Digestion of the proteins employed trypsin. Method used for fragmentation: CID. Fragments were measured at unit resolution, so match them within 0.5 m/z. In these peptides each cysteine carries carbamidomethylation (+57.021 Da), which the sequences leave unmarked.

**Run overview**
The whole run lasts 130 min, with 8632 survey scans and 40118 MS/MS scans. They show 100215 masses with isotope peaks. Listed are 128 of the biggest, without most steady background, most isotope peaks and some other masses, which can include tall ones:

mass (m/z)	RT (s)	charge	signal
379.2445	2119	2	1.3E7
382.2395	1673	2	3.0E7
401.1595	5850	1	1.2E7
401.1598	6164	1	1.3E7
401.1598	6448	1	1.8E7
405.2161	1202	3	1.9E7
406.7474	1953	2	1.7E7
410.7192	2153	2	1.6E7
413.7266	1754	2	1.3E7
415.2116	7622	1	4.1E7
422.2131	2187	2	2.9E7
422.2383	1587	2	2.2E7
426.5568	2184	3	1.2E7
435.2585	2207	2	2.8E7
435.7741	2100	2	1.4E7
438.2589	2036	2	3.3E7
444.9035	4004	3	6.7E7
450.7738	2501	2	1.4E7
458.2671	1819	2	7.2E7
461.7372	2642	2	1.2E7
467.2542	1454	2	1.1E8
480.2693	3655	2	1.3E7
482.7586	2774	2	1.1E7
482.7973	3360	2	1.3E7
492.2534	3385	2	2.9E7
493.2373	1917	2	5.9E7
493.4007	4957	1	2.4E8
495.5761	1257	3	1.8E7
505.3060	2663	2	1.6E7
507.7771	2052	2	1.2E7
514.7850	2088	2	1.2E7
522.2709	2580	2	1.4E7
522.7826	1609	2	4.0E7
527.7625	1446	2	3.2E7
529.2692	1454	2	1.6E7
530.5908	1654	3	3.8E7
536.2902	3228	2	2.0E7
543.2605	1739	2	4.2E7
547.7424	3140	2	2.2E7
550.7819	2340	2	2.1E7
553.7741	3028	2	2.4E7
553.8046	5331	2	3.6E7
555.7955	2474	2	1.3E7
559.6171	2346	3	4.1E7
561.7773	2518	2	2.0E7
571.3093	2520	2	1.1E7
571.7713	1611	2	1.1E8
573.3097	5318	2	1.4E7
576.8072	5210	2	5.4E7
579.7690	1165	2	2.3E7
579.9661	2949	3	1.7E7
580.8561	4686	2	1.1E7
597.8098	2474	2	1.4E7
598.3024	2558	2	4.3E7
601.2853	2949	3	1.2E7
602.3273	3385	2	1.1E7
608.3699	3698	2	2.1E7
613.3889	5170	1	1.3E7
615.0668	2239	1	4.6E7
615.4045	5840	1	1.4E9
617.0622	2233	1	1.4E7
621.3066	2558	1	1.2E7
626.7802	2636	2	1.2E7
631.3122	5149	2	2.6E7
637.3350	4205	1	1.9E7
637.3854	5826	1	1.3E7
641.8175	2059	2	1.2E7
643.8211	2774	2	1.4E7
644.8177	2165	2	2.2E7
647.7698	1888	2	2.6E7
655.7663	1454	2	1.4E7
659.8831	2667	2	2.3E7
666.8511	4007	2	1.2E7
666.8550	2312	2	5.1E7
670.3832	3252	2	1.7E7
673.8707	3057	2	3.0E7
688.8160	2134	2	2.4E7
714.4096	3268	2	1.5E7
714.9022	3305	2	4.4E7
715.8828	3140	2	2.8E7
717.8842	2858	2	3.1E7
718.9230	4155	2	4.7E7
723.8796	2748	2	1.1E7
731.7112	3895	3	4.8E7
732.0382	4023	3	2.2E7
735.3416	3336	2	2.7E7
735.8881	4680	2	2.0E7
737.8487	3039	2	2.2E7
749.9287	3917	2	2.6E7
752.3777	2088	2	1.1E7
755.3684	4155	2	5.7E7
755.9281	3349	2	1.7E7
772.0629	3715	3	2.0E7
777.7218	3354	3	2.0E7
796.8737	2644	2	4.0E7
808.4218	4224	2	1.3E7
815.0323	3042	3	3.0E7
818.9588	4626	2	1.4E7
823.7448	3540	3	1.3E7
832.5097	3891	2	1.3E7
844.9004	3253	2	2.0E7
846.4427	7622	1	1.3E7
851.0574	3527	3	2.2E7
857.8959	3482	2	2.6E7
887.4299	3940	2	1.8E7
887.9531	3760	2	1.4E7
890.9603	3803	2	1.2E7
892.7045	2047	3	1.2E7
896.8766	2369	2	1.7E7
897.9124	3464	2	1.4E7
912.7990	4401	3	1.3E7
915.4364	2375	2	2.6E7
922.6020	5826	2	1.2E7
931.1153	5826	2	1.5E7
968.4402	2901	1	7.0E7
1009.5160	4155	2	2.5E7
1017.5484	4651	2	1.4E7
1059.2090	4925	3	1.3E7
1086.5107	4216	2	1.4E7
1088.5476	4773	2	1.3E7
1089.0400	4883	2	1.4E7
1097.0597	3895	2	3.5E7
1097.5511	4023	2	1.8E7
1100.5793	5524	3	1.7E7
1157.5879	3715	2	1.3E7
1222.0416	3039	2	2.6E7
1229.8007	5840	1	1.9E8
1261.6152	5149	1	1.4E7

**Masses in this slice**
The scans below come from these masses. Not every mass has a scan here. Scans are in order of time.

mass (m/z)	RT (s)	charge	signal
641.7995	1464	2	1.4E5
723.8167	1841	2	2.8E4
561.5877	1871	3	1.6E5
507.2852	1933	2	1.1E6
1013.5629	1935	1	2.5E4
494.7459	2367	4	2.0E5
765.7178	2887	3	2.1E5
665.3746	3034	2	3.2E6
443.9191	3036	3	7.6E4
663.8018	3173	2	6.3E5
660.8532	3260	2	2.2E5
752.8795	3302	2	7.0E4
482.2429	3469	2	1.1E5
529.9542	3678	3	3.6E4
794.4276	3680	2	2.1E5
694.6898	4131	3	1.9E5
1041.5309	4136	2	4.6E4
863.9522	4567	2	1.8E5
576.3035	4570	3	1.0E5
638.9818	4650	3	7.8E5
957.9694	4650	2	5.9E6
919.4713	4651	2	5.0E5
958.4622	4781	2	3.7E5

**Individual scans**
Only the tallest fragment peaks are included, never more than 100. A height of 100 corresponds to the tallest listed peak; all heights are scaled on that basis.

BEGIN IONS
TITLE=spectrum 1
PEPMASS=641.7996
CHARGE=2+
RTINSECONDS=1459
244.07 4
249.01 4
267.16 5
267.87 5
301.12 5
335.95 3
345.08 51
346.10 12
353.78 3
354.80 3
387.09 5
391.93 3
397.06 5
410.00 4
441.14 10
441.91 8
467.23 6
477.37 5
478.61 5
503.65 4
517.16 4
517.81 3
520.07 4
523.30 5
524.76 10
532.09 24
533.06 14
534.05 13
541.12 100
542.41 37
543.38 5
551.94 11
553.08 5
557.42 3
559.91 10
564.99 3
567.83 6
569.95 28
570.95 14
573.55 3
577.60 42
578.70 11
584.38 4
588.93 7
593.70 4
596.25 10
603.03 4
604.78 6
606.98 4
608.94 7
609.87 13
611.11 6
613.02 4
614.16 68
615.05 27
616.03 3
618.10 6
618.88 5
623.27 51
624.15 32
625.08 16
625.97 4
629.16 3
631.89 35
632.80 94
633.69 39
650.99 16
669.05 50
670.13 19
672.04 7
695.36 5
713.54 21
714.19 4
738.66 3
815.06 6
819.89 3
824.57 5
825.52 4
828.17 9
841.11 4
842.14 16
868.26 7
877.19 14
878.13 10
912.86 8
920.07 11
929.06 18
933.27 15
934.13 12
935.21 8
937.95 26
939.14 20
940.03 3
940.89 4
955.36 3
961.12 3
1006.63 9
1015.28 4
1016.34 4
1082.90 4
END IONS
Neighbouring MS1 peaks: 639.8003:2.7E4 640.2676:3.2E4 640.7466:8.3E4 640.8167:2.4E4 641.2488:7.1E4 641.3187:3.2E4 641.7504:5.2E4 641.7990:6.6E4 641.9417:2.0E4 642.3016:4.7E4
Peptide: (ac)-SSHSEVPGDPTK
Reliability: 0.99
Fragment assignments:
335.95	b(3)-18
345.08	y(3)
353.78	b(3)
441.14	b(4)
517.16	y(5)
551.94	b(5)-18
553.08	b(5)-18 13C
569.95	b(5)
570.95	b(5) 13C
577.60	y(11)^2
614.16	y(6)
615.05	y(6) 13C
632.80	precursor-18^2
650.99	b(6)-18
669.05	b(6)
670.13	b(6) 13C
842.14	y(8)
920.07	b(9)-18
929.06	y(9)

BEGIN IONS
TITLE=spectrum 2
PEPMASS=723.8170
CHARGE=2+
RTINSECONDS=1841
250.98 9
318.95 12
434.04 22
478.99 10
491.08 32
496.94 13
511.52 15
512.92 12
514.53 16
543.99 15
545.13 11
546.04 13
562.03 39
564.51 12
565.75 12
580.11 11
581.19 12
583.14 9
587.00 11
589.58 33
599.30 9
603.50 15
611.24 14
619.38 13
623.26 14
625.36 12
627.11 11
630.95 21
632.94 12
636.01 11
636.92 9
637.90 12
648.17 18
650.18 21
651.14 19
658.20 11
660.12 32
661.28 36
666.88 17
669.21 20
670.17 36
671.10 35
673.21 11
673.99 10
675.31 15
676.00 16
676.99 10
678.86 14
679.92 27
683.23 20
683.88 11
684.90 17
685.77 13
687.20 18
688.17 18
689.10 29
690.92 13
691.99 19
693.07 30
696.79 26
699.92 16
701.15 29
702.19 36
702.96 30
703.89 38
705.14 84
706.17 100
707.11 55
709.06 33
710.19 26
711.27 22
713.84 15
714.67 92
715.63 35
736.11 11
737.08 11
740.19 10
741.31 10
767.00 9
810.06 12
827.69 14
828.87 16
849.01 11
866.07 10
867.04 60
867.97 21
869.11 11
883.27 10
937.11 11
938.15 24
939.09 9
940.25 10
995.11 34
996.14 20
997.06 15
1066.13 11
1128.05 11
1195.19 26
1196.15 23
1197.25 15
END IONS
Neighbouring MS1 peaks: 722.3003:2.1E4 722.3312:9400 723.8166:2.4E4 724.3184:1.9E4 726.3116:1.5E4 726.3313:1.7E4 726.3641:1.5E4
Peptide: GGSSYGAGTFAGDGSR
Reliability: 0.99
Fragment assignments:
318.95	y(3)
434.04	y(4) or b(5)-18
491.08	y(5)
562.03	y(6)
580.11	b(7)
623.26	y(13)^2
709.06	y(7)
714.67	precursor-18^2
810.06	y(8)
867.04	y(9)
867.97	y(9) 13C
938.15	y(10) or b(11)-18
995.11	y(11)
996.14	y(11) 13C

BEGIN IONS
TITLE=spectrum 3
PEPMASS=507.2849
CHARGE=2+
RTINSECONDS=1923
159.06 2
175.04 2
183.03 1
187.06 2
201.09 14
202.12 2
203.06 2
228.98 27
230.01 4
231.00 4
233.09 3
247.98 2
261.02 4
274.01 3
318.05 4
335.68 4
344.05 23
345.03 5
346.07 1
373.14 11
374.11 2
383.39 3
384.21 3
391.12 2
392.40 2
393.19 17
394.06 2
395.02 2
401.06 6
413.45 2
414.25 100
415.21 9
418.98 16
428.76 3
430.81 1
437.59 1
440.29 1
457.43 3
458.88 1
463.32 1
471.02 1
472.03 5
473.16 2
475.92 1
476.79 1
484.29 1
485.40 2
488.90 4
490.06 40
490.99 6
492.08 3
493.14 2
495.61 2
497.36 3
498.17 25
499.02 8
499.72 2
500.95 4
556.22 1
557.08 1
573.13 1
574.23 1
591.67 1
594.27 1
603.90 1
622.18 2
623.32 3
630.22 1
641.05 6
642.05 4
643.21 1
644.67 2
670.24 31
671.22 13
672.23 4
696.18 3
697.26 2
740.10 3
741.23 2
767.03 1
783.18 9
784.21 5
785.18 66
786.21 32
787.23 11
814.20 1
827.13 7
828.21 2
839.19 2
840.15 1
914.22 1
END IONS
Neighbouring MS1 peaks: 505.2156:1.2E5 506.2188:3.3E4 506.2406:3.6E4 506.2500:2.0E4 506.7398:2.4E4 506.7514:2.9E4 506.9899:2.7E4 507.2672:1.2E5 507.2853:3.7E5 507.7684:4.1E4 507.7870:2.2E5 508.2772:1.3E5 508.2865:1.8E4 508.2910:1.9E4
Peptide: VEDPTVVVR
Reliability: 0.99
Fragment assignments:
175.04	y(1)
201.09	a(2)
228.98	b(2)
274.01	y(2)
344.05	b(3)
373.14	y(3)
374.11	y(3) 13C
393.19	y(7)^2
472.03	y(4)
473.16	y(4) 13C
498.17	precursor-18^2
641.05	b(6)
670.24	y(6)
671.22	y(6) 13C
740.10	b(7)
741.23	b(7) 13C
785.18	y(7)
786.21	y(7) 13C
839.19	b(8)
840.15	b(8) 13C

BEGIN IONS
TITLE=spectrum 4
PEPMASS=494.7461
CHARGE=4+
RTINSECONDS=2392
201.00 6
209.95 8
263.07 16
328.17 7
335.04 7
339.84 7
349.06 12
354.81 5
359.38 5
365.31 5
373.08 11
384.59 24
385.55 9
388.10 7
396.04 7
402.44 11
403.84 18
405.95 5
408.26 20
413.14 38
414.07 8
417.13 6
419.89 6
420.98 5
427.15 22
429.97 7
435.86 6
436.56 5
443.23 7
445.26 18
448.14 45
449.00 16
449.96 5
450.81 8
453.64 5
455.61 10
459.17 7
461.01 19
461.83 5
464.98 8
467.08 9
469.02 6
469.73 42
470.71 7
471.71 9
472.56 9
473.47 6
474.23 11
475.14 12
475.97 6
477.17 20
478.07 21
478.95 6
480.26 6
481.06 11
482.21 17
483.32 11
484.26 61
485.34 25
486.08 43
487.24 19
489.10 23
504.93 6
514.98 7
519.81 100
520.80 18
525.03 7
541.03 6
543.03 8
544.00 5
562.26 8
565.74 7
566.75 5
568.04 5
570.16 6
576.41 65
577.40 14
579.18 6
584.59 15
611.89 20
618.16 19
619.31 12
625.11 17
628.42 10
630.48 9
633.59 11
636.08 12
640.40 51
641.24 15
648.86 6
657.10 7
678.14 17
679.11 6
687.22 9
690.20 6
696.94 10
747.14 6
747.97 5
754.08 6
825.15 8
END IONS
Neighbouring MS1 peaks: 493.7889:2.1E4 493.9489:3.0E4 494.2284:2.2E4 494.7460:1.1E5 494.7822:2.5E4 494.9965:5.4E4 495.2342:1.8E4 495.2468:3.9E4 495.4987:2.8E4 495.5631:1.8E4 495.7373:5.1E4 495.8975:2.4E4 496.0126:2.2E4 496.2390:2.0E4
Peptide: EHTSELGALAAAGFAHHEK
Reliability: 0.99
Fragment assignments:
413.14	y(3)
414.07	y(3) 13C
469.73	b(9)^2
484.26	y(9)^2
519.81	y(10)^2
576.41	y(11)^2 or b(12)^2
611.89	y(12)^2
640.40	y(13)^2
696.94	y(14)^2

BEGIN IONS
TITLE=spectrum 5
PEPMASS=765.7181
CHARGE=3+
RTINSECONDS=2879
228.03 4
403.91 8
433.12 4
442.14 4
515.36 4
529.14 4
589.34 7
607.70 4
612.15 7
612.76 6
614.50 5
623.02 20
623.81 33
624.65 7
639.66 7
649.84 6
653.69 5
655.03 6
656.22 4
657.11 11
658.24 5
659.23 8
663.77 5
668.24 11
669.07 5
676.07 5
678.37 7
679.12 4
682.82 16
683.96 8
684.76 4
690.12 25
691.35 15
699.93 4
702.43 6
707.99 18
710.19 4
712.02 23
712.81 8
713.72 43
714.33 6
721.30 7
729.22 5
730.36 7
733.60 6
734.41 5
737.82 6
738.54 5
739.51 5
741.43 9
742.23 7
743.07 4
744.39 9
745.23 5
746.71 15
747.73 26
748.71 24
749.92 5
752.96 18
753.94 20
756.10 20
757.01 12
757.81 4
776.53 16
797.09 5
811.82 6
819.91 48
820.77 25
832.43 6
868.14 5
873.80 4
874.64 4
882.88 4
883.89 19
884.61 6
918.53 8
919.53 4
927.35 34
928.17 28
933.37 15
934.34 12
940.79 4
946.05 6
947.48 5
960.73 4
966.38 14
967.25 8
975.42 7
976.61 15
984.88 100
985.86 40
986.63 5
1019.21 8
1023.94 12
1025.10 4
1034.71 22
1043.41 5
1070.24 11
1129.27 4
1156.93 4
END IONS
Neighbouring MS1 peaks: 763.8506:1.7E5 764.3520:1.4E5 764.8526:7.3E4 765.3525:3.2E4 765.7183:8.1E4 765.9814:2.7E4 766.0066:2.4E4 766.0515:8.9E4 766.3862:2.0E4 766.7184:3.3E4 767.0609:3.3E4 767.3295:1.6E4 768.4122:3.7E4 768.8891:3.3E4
Peptide: GVAVDSQSESGTPLVWAAGHAQK
Reliability: 0.99
Fragment assignments:
228.03	b(3)
442.14	b(5)
529.14	b(6)
589.34	y(11)^2
657.11	y(19)^3 or b(7)
668.24	y(13)^2
690.12	y(20)^3
712.02	y(14)^2
713.72	y(21)^3
744.39	b(8)
745.23	b(8) 13C
776.53	y(15)^2
819.91	y(16)^2
883.89	y(17)^2
927.35	y(18)^2
966.38	b(20)-18^2
984.88	y(19)^2
1034.71	y(20)^2
1070.24	y(21)^2

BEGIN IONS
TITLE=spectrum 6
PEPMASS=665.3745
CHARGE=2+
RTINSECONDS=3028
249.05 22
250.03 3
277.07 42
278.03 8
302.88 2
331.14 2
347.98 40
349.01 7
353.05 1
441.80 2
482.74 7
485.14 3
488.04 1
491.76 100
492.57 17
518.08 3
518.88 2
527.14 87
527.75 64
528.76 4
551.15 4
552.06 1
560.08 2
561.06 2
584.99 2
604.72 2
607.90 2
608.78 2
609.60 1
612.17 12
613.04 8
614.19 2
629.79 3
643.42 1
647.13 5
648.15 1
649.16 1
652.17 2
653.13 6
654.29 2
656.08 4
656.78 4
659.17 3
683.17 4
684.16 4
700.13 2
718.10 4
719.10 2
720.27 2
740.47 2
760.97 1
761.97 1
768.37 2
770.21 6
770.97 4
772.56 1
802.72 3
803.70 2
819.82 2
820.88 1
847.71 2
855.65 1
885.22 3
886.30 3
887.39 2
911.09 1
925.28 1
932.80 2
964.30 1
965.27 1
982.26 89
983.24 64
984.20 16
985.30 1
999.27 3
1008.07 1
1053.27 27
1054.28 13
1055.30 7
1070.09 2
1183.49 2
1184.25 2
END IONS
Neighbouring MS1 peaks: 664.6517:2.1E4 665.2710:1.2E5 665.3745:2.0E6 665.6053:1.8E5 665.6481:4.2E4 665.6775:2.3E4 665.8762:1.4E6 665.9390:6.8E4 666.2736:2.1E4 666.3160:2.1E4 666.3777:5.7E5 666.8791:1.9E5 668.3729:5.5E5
Peptide: LYAPDSAPALAIK
Reliability: 0.99
Fragment assignments:
249.05	a(2)
277.07	b(2)
331.14	y(3)
347.98	b(3)
491.76	y(10)^2
527.14	y(11)^2
560.08	b(5)
612.17	y(6)
647.13	b(6)
648.15	b(6) 13C
683.17	y(7)
718.10	b(7)
770.21	y(8)
885.22	y(9)
886.30	b(9)
982.26	y(10)
983.24	y(10) 13C
999.27	b(10)
1053.27	y(11)
1054.28	y(11) 13C
1183.49	b(12)

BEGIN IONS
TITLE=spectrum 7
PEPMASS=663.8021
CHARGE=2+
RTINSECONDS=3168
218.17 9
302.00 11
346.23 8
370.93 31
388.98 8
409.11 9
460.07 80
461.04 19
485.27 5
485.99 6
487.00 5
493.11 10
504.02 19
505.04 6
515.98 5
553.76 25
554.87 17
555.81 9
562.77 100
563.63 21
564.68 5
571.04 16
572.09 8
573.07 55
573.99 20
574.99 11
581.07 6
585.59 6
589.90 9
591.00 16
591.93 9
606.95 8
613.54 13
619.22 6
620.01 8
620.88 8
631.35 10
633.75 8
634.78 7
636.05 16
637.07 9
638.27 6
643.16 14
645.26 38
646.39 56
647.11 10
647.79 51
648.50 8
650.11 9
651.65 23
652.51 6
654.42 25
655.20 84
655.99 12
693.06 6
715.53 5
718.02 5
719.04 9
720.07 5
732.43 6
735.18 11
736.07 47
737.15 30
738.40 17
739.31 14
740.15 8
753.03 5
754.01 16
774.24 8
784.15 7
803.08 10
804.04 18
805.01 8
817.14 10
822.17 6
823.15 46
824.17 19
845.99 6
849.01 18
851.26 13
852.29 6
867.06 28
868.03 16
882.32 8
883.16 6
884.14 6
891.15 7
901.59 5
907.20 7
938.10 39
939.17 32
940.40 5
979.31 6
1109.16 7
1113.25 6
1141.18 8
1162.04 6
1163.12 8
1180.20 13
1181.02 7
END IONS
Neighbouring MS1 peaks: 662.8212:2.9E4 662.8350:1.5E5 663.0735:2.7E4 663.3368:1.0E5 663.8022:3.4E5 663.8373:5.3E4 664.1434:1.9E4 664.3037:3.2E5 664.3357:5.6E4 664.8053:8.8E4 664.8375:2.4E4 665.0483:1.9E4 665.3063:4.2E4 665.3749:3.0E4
Peptide: DSWDSYLNQAK
Reliability: 0.99
Fragment assignments:
370.93	b(3)-18
388.98	b(3)
460.07	y(4)
461.04	y(4) 13C
485.99	b(4)-18
504.02	b(4)
505.04	b(4) 13C
562.77	y(9)^2
573.07	y(5)
573.99	y(5) 13C
591.00	b(5)
654.42	precursor-18^2
736.07	y(6)
754.01	b(6)
823.15	y(7)
824.17	y(7) 13C
849.01	b(7)-18
867.06	b(7)
868.03	b(7) 13C
938.10	y(8)
1109.16	b(9)
1163.12	b(10)-17
1180.20	b(10)
1181.02	b(10) 13C

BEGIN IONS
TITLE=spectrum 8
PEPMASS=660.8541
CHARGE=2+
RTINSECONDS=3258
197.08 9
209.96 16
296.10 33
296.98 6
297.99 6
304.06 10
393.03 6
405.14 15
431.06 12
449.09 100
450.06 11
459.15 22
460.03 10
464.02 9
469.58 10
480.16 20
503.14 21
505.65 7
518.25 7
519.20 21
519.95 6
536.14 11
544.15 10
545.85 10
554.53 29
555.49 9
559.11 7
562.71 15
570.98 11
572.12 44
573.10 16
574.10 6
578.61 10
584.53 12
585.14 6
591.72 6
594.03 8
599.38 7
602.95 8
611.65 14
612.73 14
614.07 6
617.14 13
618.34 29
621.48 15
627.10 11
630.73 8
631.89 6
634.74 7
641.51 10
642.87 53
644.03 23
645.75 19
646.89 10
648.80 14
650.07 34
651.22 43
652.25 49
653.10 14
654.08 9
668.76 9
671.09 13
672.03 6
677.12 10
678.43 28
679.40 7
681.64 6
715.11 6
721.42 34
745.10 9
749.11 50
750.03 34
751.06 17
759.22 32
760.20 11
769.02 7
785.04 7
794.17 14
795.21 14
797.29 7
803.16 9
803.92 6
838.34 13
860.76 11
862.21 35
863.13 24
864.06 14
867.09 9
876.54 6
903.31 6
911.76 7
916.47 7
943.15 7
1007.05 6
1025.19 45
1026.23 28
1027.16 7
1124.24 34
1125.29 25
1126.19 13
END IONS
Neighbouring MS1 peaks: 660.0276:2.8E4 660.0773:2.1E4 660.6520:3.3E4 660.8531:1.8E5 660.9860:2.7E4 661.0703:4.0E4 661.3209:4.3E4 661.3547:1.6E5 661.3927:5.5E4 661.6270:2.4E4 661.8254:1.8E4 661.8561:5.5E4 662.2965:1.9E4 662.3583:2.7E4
Peptide: PVVYLVNMTER
Reliability: 0.99
Fragment assignments:
197.08	b(2)
296.10	b(3)
304.06	y(2)
405.14	y(3)
431.06	a(4)
459.15	b(4)
536.14	y(4)
562.71	y(9)^2
572.12	b(5)
573.10	b(5) 13C
650.07	y(5)
671.09	b(6)
672.03	b(6) 13C
749.11	y(6)
862.21	y(7)
863.13	y(7) 13C
916.47	b(8)
1025.19	y(8)
1026.23	y(8) 13C
1124.24	y(9)
1125.29	y(9) 13C

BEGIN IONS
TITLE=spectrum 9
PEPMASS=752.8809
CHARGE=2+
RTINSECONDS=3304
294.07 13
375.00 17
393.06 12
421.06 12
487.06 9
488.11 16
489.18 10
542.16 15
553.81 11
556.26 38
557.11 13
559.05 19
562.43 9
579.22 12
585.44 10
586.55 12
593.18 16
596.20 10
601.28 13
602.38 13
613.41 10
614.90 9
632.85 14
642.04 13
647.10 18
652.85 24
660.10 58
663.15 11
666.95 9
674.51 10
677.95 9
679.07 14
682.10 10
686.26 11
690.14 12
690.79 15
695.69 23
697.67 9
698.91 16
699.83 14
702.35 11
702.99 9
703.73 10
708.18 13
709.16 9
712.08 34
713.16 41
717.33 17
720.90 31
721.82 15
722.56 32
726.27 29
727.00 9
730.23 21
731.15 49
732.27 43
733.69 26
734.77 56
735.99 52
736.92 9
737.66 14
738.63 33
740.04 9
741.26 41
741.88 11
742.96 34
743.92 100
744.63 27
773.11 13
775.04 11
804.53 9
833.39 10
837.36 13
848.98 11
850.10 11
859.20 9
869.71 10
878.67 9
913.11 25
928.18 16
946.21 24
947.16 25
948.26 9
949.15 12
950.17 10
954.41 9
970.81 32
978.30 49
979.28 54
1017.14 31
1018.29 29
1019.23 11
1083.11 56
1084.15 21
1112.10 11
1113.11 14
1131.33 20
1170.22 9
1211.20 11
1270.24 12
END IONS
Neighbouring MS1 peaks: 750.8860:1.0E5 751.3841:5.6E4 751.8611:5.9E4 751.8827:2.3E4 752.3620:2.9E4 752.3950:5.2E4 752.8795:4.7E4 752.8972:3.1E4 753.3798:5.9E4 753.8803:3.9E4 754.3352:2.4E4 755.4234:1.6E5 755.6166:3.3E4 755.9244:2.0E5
Peptide: NPYIASM(ox)GVYVFK
Reliability: 0.99
Fragment assignments:
294.07	y(2)
375.00	b(3) or y(3)-18
393.06	y(3)
488.11	b(4)
542.16	b(5)-17
556.26	y(4)
557.11	y(4) 13C
559.05	b(5)
712.08	y(6)
743.92	precursor-18^2
775.04	b(7)-18
859.20	y(7)
946.21	y(8)
949.15	b(9)
1017.14	y(9)
1211.20	b(11)

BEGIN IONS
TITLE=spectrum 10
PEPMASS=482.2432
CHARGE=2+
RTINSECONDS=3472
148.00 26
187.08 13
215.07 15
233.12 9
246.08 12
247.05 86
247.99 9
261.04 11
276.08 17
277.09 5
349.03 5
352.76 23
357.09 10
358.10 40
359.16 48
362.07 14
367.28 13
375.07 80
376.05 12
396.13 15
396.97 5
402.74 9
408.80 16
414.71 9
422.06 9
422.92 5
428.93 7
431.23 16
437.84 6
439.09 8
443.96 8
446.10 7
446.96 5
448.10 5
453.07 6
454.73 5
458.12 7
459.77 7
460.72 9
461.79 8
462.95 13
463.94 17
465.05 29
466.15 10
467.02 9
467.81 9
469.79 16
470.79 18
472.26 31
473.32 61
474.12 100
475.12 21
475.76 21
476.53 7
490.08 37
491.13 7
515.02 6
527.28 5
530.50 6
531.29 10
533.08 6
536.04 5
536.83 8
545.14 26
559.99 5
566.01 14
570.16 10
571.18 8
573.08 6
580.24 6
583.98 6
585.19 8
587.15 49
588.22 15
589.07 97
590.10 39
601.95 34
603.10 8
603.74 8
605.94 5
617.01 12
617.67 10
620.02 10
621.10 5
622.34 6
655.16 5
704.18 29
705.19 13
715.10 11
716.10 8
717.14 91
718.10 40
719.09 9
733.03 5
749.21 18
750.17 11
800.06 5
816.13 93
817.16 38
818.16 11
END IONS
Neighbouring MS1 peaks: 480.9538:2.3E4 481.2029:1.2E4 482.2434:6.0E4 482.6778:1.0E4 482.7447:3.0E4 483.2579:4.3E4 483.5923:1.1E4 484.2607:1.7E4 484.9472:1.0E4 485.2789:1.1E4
Peptide: DVFQVQVE
Reliability: 0.99
Fragment assignments:
148.00	y(1)
187.08	a(2)
215.07	b(2)
247.05	y(2)
362.07	b(3)
375.07	y(3)
376.05	y(3) 13C
473.32	precursor-18^2
474.12	y(4)
475.12	y(4) 13C
490.08	b(4)
491.13	b(4) 13C
585.19	y(5)-17
589.07	b(5)
590.10	b(5) 13C
601.95	y(5)
603.10	y(5) 13C
717.14	b(6)
718.10	b(6) 13C
749.21	y(6)
750.17	y(6) 13C
816.13	b(7)
817.16	b(7) 13C

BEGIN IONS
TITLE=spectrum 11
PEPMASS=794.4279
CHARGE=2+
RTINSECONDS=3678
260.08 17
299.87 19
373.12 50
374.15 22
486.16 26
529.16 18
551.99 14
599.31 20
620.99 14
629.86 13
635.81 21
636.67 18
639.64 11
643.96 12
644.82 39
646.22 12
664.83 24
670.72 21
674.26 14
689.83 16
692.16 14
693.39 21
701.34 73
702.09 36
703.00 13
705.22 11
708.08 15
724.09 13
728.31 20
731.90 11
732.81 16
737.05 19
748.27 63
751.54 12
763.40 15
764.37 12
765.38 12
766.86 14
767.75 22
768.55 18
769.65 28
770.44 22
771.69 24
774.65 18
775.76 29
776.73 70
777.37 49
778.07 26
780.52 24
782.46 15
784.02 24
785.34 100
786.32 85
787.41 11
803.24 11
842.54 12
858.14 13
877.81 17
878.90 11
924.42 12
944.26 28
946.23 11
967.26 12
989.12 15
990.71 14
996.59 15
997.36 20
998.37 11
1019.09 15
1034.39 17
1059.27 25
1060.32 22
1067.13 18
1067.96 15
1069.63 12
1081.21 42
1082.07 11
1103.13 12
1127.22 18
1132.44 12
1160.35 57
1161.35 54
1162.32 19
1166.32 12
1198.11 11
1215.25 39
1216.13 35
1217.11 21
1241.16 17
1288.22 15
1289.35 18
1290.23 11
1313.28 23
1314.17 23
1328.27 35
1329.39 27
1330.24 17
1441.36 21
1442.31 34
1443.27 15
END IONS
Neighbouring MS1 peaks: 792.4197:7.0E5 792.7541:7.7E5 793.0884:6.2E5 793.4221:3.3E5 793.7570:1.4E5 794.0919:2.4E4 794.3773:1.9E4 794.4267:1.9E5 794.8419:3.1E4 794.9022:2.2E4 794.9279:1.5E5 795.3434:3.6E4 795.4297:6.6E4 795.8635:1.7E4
Peptide: GEIQTDSEELLIIK
Reliability: 0.99
Fragment assignments:
260.08	y(2)
299.87	b(3)
373.12	y(3)
486.16	y(4)
529.16	b(5)
599.31	y(5)
643.96	b(6)
644.82	y(11)^2
701.34	y(12)^2
728.31	y(6)
785.34	precursor-18^2
944.26	y(8)
989.12	b(9)
1059.27	y(9)
1160.35	y(10)
1215.25	b(11)
1216.13	b(11) 13C
1328.27	b(12)
1329.39	b(12) 13C
1441.36	b(13)

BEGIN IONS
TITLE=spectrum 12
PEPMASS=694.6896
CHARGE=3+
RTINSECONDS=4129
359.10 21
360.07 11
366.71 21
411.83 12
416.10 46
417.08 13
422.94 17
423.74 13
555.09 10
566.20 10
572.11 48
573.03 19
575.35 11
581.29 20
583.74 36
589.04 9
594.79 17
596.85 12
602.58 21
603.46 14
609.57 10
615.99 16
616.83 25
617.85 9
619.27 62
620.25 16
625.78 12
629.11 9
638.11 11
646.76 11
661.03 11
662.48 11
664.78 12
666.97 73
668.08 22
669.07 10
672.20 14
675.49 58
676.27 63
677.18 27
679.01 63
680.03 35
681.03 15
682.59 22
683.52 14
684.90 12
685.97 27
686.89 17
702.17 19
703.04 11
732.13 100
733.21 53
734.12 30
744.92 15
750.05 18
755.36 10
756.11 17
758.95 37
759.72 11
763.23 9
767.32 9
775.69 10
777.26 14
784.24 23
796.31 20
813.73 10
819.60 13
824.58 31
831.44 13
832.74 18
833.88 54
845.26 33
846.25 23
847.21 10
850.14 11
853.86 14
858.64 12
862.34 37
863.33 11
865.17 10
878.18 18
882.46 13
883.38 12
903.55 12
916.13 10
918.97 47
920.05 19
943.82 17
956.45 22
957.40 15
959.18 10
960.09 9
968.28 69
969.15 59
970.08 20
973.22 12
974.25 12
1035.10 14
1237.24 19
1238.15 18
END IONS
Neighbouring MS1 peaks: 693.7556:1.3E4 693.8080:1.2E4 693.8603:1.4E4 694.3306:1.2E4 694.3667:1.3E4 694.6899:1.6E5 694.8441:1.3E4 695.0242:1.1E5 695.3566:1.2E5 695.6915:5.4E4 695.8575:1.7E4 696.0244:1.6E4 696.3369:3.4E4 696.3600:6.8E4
Peptide: AVGYM(ox)VAQCLGAICGVGLVK
Reliability: 0.90
Fragment assignments:
359.10	y(3)
416.10	y(4)
417.08	y(4) 13C
555.09	b(10)^2 or y(6)-17
572.11	y(6)
573.03	y(6) 13C
583.74	b(11)^2
619.27	b(12)^2
676.27	b(13)^2
732.13	y(7)
733.21	y(7) 13C
784.24	b(15)^2
833.88	b(16)^2
845.26	y(8)
862.34	b(17)^2
916.13	y(9)
918.97	b(18)^2
956.45	y(18)^2
968.28	b(19)^2
973.22	y(10)
1237.24	b(12)
1238.15	b(12) 13C

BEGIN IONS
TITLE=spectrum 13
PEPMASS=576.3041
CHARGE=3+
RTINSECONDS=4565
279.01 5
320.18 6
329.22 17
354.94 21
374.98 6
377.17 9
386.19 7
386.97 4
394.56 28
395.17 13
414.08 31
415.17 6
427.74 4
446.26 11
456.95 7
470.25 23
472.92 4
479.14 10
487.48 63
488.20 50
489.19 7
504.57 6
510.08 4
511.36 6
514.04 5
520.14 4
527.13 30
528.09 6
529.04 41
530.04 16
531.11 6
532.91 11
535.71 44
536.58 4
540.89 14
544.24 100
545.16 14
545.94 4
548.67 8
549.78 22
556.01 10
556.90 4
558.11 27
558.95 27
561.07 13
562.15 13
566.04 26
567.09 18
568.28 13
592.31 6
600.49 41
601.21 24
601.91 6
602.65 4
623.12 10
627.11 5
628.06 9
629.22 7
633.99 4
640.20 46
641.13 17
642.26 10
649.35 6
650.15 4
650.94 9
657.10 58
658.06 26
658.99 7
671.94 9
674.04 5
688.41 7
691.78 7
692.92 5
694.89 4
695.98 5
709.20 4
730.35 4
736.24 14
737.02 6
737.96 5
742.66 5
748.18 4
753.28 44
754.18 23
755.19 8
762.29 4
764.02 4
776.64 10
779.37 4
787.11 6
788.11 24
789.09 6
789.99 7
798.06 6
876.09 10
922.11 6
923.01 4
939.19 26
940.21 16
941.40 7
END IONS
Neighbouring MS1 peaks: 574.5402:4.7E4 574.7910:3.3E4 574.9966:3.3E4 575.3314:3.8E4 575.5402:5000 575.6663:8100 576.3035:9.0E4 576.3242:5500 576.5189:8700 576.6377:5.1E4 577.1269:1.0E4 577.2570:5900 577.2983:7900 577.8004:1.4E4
Peptide: LENAVLLWMQDPAAR
Reliability: 0.99
Fragment assignments:
329.22	y(6)^2
377.17	b(7)^2
394.56	y(7)^2
414.08	y(4)
415.17	y(4) 13C
470.25	b(8)^2
487.48	y(8)^2
510.08	b(5)-17
527.13	b(5)
528.09	b(5) 13C
529.04	y(5)
530.04	y(5) 13C
535.71	b(9)^2
544.24	y(9)^2
600.49	y(10)^2
623.12	b(6)-17
640.20	b(6)
641.13	b(6) 13C
657.10	y(6) or b(11)^2
753.28	b(7)
754.18	b(7) 13C
776.64	b(14)^2
788.11	y(7)
789.09	y(7) 13C

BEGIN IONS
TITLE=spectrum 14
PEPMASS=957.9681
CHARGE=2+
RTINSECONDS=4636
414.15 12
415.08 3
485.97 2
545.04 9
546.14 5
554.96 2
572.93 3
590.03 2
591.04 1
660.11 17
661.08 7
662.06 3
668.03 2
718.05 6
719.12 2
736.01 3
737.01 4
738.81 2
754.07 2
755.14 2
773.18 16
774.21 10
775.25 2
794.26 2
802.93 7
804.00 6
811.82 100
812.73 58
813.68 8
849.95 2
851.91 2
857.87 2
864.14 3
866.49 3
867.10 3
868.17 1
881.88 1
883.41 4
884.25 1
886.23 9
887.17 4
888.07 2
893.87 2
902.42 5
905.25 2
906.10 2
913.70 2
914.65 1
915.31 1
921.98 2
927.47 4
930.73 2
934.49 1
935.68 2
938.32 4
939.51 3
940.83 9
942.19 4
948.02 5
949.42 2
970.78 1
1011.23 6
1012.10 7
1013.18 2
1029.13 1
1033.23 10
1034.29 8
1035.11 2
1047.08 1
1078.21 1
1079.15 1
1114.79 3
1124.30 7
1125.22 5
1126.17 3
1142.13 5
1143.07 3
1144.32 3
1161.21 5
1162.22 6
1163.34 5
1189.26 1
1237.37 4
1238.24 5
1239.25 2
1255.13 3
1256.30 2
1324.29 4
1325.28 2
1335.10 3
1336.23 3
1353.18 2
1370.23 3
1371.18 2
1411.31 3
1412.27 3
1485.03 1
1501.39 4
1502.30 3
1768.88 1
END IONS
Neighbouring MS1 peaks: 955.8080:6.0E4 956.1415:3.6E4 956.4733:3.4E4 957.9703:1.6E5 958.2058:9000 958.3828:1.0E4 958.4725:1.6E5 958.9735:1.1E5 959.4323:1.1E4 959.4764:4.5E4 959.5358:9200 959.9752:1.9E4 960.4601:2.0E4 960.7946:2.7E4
Peptide: EYPNSYQFIIDMPGLK
Reliability: 0.99
Fragment assignments:
414.15	y(4)
415.08	y(4) 13C
545.04	y(5)
572.93	b(5)-18
660.11	y(6)
661.08	y(6) 13C
736.01	b(6)-18
737.01	b(6)-17
754.07	b(6)
773.18	y(7)
774.21	y(7) 13C
811.82	y(14)^2
864.14	b(7)-18
886.23	y(8)
887.17	y(8) 13C
1011.23	b(8)-18
1012.10	b(8)-17
1013.18	b(8)-17 13C
1033.23	y(9)
1124.30	b(9)-18
1142.13	b(9)
1143.07	b(9) 13C
1144.32	y(10)-17
1237.37	b(10)-18
1238.24	b(10)-17
1239.25	b(10)-17 13C
1370.23	b(11)
1371.18	b(11) 13C
1501.39	b(12)
1502.30	b(12) 13C

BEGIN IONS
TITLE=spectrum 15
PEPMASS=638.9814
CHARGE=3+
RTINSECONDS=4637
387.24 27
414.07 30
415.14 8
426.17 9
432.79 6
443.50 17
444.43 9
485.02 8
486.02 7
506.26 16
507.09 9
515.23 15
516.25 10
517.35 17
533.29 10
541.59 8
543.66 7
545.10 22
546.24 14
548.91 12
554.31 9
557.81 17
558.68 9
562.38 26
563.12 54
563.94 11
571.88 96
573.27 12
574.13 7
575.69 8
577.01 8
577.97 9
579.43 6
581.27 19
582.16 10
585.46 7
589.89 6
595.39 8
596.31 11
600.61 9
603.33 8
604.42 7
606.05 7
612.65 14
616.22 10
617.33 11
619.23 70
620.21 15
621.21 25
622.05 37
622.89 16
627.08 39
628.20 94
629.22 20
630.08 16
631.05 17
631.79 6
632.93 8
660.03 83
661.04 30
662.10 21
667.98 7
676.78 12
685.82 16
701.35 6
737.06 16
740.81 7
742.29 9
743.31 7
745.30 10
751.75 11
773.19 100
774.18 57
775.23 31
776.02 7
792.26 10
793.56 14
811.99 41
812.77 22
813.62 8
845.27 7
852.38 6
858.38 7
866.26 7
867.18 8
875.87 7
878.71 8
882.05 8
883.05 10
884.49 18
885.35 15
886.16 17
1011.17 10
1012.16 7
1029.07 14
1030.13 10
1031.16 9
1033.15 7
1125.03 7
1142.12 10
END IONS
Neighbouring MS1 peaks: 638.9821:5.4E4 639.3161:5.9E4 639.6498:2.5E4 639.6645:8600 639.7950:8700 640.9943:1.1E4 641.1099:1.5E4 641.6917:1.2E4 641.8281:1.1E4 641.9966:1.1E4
Same neutral mass as scan 14, at another charge and at about the same time. Shared peaks include scan 14's y(4), y(5), y(6), y(7) and y(14)^2.
Peptide: EYPNSYQFIIDMPGLK
Reliability: 0.99
Fragment assignments:
414.07	y(4)
415.14	y(4) 13C
443.50	y(8)^2
515.23	b(8)^2
517.35	y(9)^2
545.10	y(5)
571.88	b(9)^2
581.27	y(10)^2
619.23	b(10)-18^2
628.20	b(10)^2
632.93	precursor-18^3
660.03	y(6)
661.04	y(6) 13C
685.82	b(11)^2
737.06	b(6)-17
773.19	y(7)
774.18	y(7) 13C
811.99	y(14)^2

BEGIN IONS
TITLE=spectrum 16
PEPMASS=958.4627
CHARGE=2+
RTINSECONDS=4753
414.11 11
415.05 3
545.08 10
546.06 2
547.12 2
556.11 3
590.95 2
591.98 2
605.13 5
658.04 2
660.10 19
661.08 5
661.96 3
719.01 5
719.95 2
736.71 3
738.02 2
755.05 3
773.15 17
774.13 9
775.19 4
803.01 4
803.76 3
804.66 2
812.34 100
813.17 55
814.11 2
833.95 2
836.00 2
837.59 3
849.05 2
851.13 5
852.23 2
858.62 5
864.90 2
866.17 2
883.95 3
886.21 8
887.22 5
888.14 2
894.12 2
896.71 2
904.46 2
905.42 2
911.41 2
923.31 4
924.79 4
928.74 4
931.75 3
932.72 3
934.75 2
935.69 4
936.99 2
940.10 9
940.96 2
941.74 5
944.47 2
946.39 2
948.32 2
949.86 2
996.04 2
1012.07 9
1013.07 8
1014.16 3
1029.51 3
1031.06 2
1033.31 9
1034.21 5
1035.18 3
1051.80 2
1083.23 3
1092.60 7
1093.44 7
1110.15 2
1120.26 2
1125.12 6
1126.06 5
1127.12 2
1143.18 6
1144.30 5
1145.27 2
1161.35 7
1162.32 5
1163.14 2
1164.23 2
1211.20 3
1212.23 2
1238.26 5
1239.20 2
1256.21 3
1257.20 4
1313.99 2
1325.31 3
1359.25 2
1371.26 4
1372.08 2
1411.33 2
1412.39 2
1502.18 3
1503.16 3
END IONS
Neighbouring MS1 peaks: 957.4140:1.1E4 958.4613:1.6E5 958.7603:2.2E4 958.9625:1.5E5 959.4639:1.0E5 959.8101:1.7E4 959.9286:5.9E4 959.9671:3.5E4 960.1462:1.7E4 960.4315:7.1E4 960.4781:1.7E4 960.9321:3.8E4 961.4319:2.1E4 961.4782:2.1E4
Against scan 15, this peptide measures about 0.99 Da heavier. Shared peaks include scan 15's y(4), y(5), y(6), y(7) and y(14)^2.
Peptide: EYPN(deam)SYQFIIDMPGLK
Reliability: 0.65
Could also be: EYPNSYQ(deam)FIIDMPGLK - 0.25
Fragment assignments, assuming the first:
414.11	y(4)
415.05	y(4) 13C
545.08	y(5)
546.06	y(5) 13C
591.98	b(5)
660.10	y(6)
661.08	y(6) 13C
738.02	b(6)-17
755.05	b(6)
773.15	y(7)
774.13	y(7) 13C
812.34	y(14)^2
866.17	b(7)-17
886.21	y(8)
887.22	y(8) 13C
1012.07	b(8)-18
1033.31	y(9)
1034.21	y(9) 13C
1143.18	b(9)
1161.35	y(10)
1162.32	y(10) 13C
1238.26	b(10)-18
1239.20	b(10)-18 13C

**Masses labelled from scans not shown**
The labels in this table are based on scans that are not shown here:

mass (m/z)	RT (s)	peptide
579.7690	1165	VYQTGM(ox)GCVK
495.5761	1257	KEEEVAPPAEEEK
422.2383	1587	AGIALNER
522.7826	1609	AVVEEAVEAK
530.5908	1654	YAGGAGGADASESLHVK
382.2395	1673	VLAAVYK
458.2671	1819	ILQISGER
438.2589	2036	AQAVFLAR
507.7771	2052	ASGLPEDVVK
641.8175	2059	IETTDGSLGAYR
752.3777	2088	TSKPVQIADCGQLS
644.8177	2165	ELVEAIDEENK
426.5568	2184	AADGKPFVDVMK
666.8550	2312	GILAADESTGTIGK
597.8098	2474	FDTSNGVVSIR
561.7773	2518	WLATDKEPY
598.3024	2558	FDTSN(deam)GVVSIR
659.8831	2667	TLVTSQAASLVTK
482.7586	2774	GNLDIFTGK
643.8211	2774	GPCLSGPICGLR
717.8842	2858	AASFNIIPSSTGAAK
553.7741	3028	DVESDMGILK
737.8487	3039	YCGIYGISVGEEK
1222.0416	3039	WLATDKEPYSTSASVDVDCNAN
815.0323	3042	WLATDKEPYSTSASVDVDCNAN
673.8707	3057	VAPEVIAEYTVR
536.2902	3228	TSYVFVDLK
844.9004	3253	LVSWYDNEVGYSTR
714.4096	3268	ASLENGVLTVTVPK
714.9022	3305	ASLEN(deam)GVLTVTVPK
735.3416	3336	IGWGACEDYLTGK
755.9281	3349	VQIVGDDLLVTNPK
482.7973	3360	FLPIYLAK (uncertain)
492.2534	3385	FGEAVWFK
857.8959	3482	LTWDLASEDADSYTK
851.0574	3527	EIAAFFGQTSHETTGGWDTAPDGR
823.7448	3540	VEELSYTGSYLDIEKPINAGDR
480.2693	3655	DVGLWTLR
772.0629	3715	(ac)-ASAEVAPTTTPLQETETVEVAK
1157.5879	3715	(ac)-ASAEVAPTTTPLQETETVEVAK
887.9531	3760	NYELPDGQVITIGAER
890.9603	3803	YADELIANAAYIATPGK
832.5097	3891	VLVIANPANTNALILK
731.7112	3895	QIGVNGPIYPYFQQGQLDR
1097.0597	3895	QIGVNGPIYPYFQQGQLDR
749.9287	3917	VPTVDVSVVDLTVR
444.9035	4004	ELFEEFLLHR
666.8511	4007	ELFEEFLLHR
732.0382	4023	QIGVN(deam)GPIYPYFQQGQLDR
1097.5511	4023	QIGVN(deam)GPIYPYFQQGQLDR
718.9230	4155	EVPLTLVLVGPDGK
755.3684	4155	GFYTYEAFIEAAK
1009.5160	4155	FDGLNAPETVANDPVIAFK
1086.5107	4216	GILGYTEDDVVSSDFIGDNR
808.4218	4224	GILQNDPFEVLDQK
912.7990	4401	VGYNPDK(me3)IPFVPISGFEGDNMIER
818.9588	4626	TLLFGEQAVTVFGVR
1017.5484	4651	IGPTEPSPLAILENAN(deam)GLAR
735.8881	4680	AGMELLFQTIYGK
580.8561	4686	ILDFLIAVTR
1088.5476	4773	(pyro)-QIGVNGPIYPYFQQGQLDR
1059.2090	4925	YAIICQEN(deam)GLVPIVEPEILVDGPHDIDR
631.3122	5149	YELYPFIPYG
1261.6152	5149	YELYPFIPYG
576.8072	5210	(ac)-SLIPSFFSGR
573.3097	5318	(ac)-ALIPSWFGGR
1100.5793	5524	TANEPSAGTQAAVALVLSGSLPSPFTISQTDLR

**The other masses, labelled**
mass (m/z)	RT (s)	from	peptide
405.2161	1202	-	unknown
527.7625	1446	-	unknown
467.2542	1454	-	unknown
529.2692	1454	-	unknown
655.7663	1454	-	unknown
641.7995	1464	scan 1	(ac)-SSHSEVPGDPTK
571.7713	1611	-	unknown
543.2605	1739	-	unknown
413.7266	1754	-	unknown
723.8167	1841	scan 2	GGSSYGAGTFAGDGSR
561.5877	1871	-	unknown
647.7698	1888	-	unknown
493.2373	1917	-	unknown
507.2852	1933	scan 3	VEDPTVVVR
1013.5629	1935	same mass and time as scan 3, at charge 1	VEDPTVVVR
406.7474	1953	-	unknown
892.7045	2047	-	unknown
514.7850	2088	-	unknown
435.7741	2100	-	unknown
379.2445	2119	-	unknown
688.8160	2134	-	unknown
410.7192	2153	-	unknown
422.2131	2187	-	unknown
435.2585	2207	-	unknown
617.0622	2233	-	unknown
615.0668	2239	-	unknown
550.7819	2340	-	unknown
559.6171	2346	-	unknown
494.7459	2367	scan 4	EHTSELGALAAAGFAHHEK
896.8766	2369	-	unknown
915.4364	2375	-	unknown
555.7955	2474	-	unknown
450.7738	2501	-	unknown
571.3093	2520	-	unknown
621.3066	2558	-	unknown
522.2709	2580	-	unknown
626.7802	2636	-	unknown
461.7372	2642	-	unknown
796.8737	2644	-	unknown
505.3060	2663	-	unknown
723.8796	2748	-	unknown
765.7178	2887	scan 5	GVAVDSQSESGTPLVWAAGHAQK
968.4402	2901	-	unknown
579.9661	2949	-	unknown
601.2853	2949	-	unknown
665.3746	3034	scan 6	LYAPDSAPALAIK
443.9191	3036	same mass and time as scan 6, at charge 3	LYAPDSAPALAIK
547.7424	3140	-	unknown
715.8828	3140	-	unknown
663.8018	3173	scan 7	DSWDSYLNQAK
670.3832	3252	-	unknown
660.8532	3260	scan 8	PVVYLVNMTER
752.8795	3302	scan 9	NPYIASM(ox)GVYVFK
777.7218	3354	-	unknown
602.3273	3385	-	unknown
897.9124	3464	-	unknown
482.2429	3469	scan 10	DVFQVQVE
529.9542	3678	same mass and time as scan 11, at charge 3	GEIQTDSEELLIIK
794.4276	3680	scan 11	GEIQTDSEELLIIK
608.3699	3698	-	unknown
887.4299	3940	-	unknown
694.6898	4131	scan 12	AVGYM(ox)VAQCLGAICGVGLVK
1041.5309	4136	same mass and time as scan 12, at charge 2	AVGYM(ox)VAQCLGAICGVGLVK
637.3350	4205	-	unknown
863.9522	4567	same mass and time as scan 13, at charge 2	LENAVLLWMQDPAAR
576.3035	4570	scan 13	LENAVLLWMQDPAAR
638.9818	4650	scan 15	EYPNSYQFIIDMPGLK
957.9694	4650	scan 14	EYPNSYQFIIDMPGLK
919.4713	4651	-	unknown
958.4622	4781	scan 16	EYPN(deam)SYQFIIDMPGLK (site uncertain)
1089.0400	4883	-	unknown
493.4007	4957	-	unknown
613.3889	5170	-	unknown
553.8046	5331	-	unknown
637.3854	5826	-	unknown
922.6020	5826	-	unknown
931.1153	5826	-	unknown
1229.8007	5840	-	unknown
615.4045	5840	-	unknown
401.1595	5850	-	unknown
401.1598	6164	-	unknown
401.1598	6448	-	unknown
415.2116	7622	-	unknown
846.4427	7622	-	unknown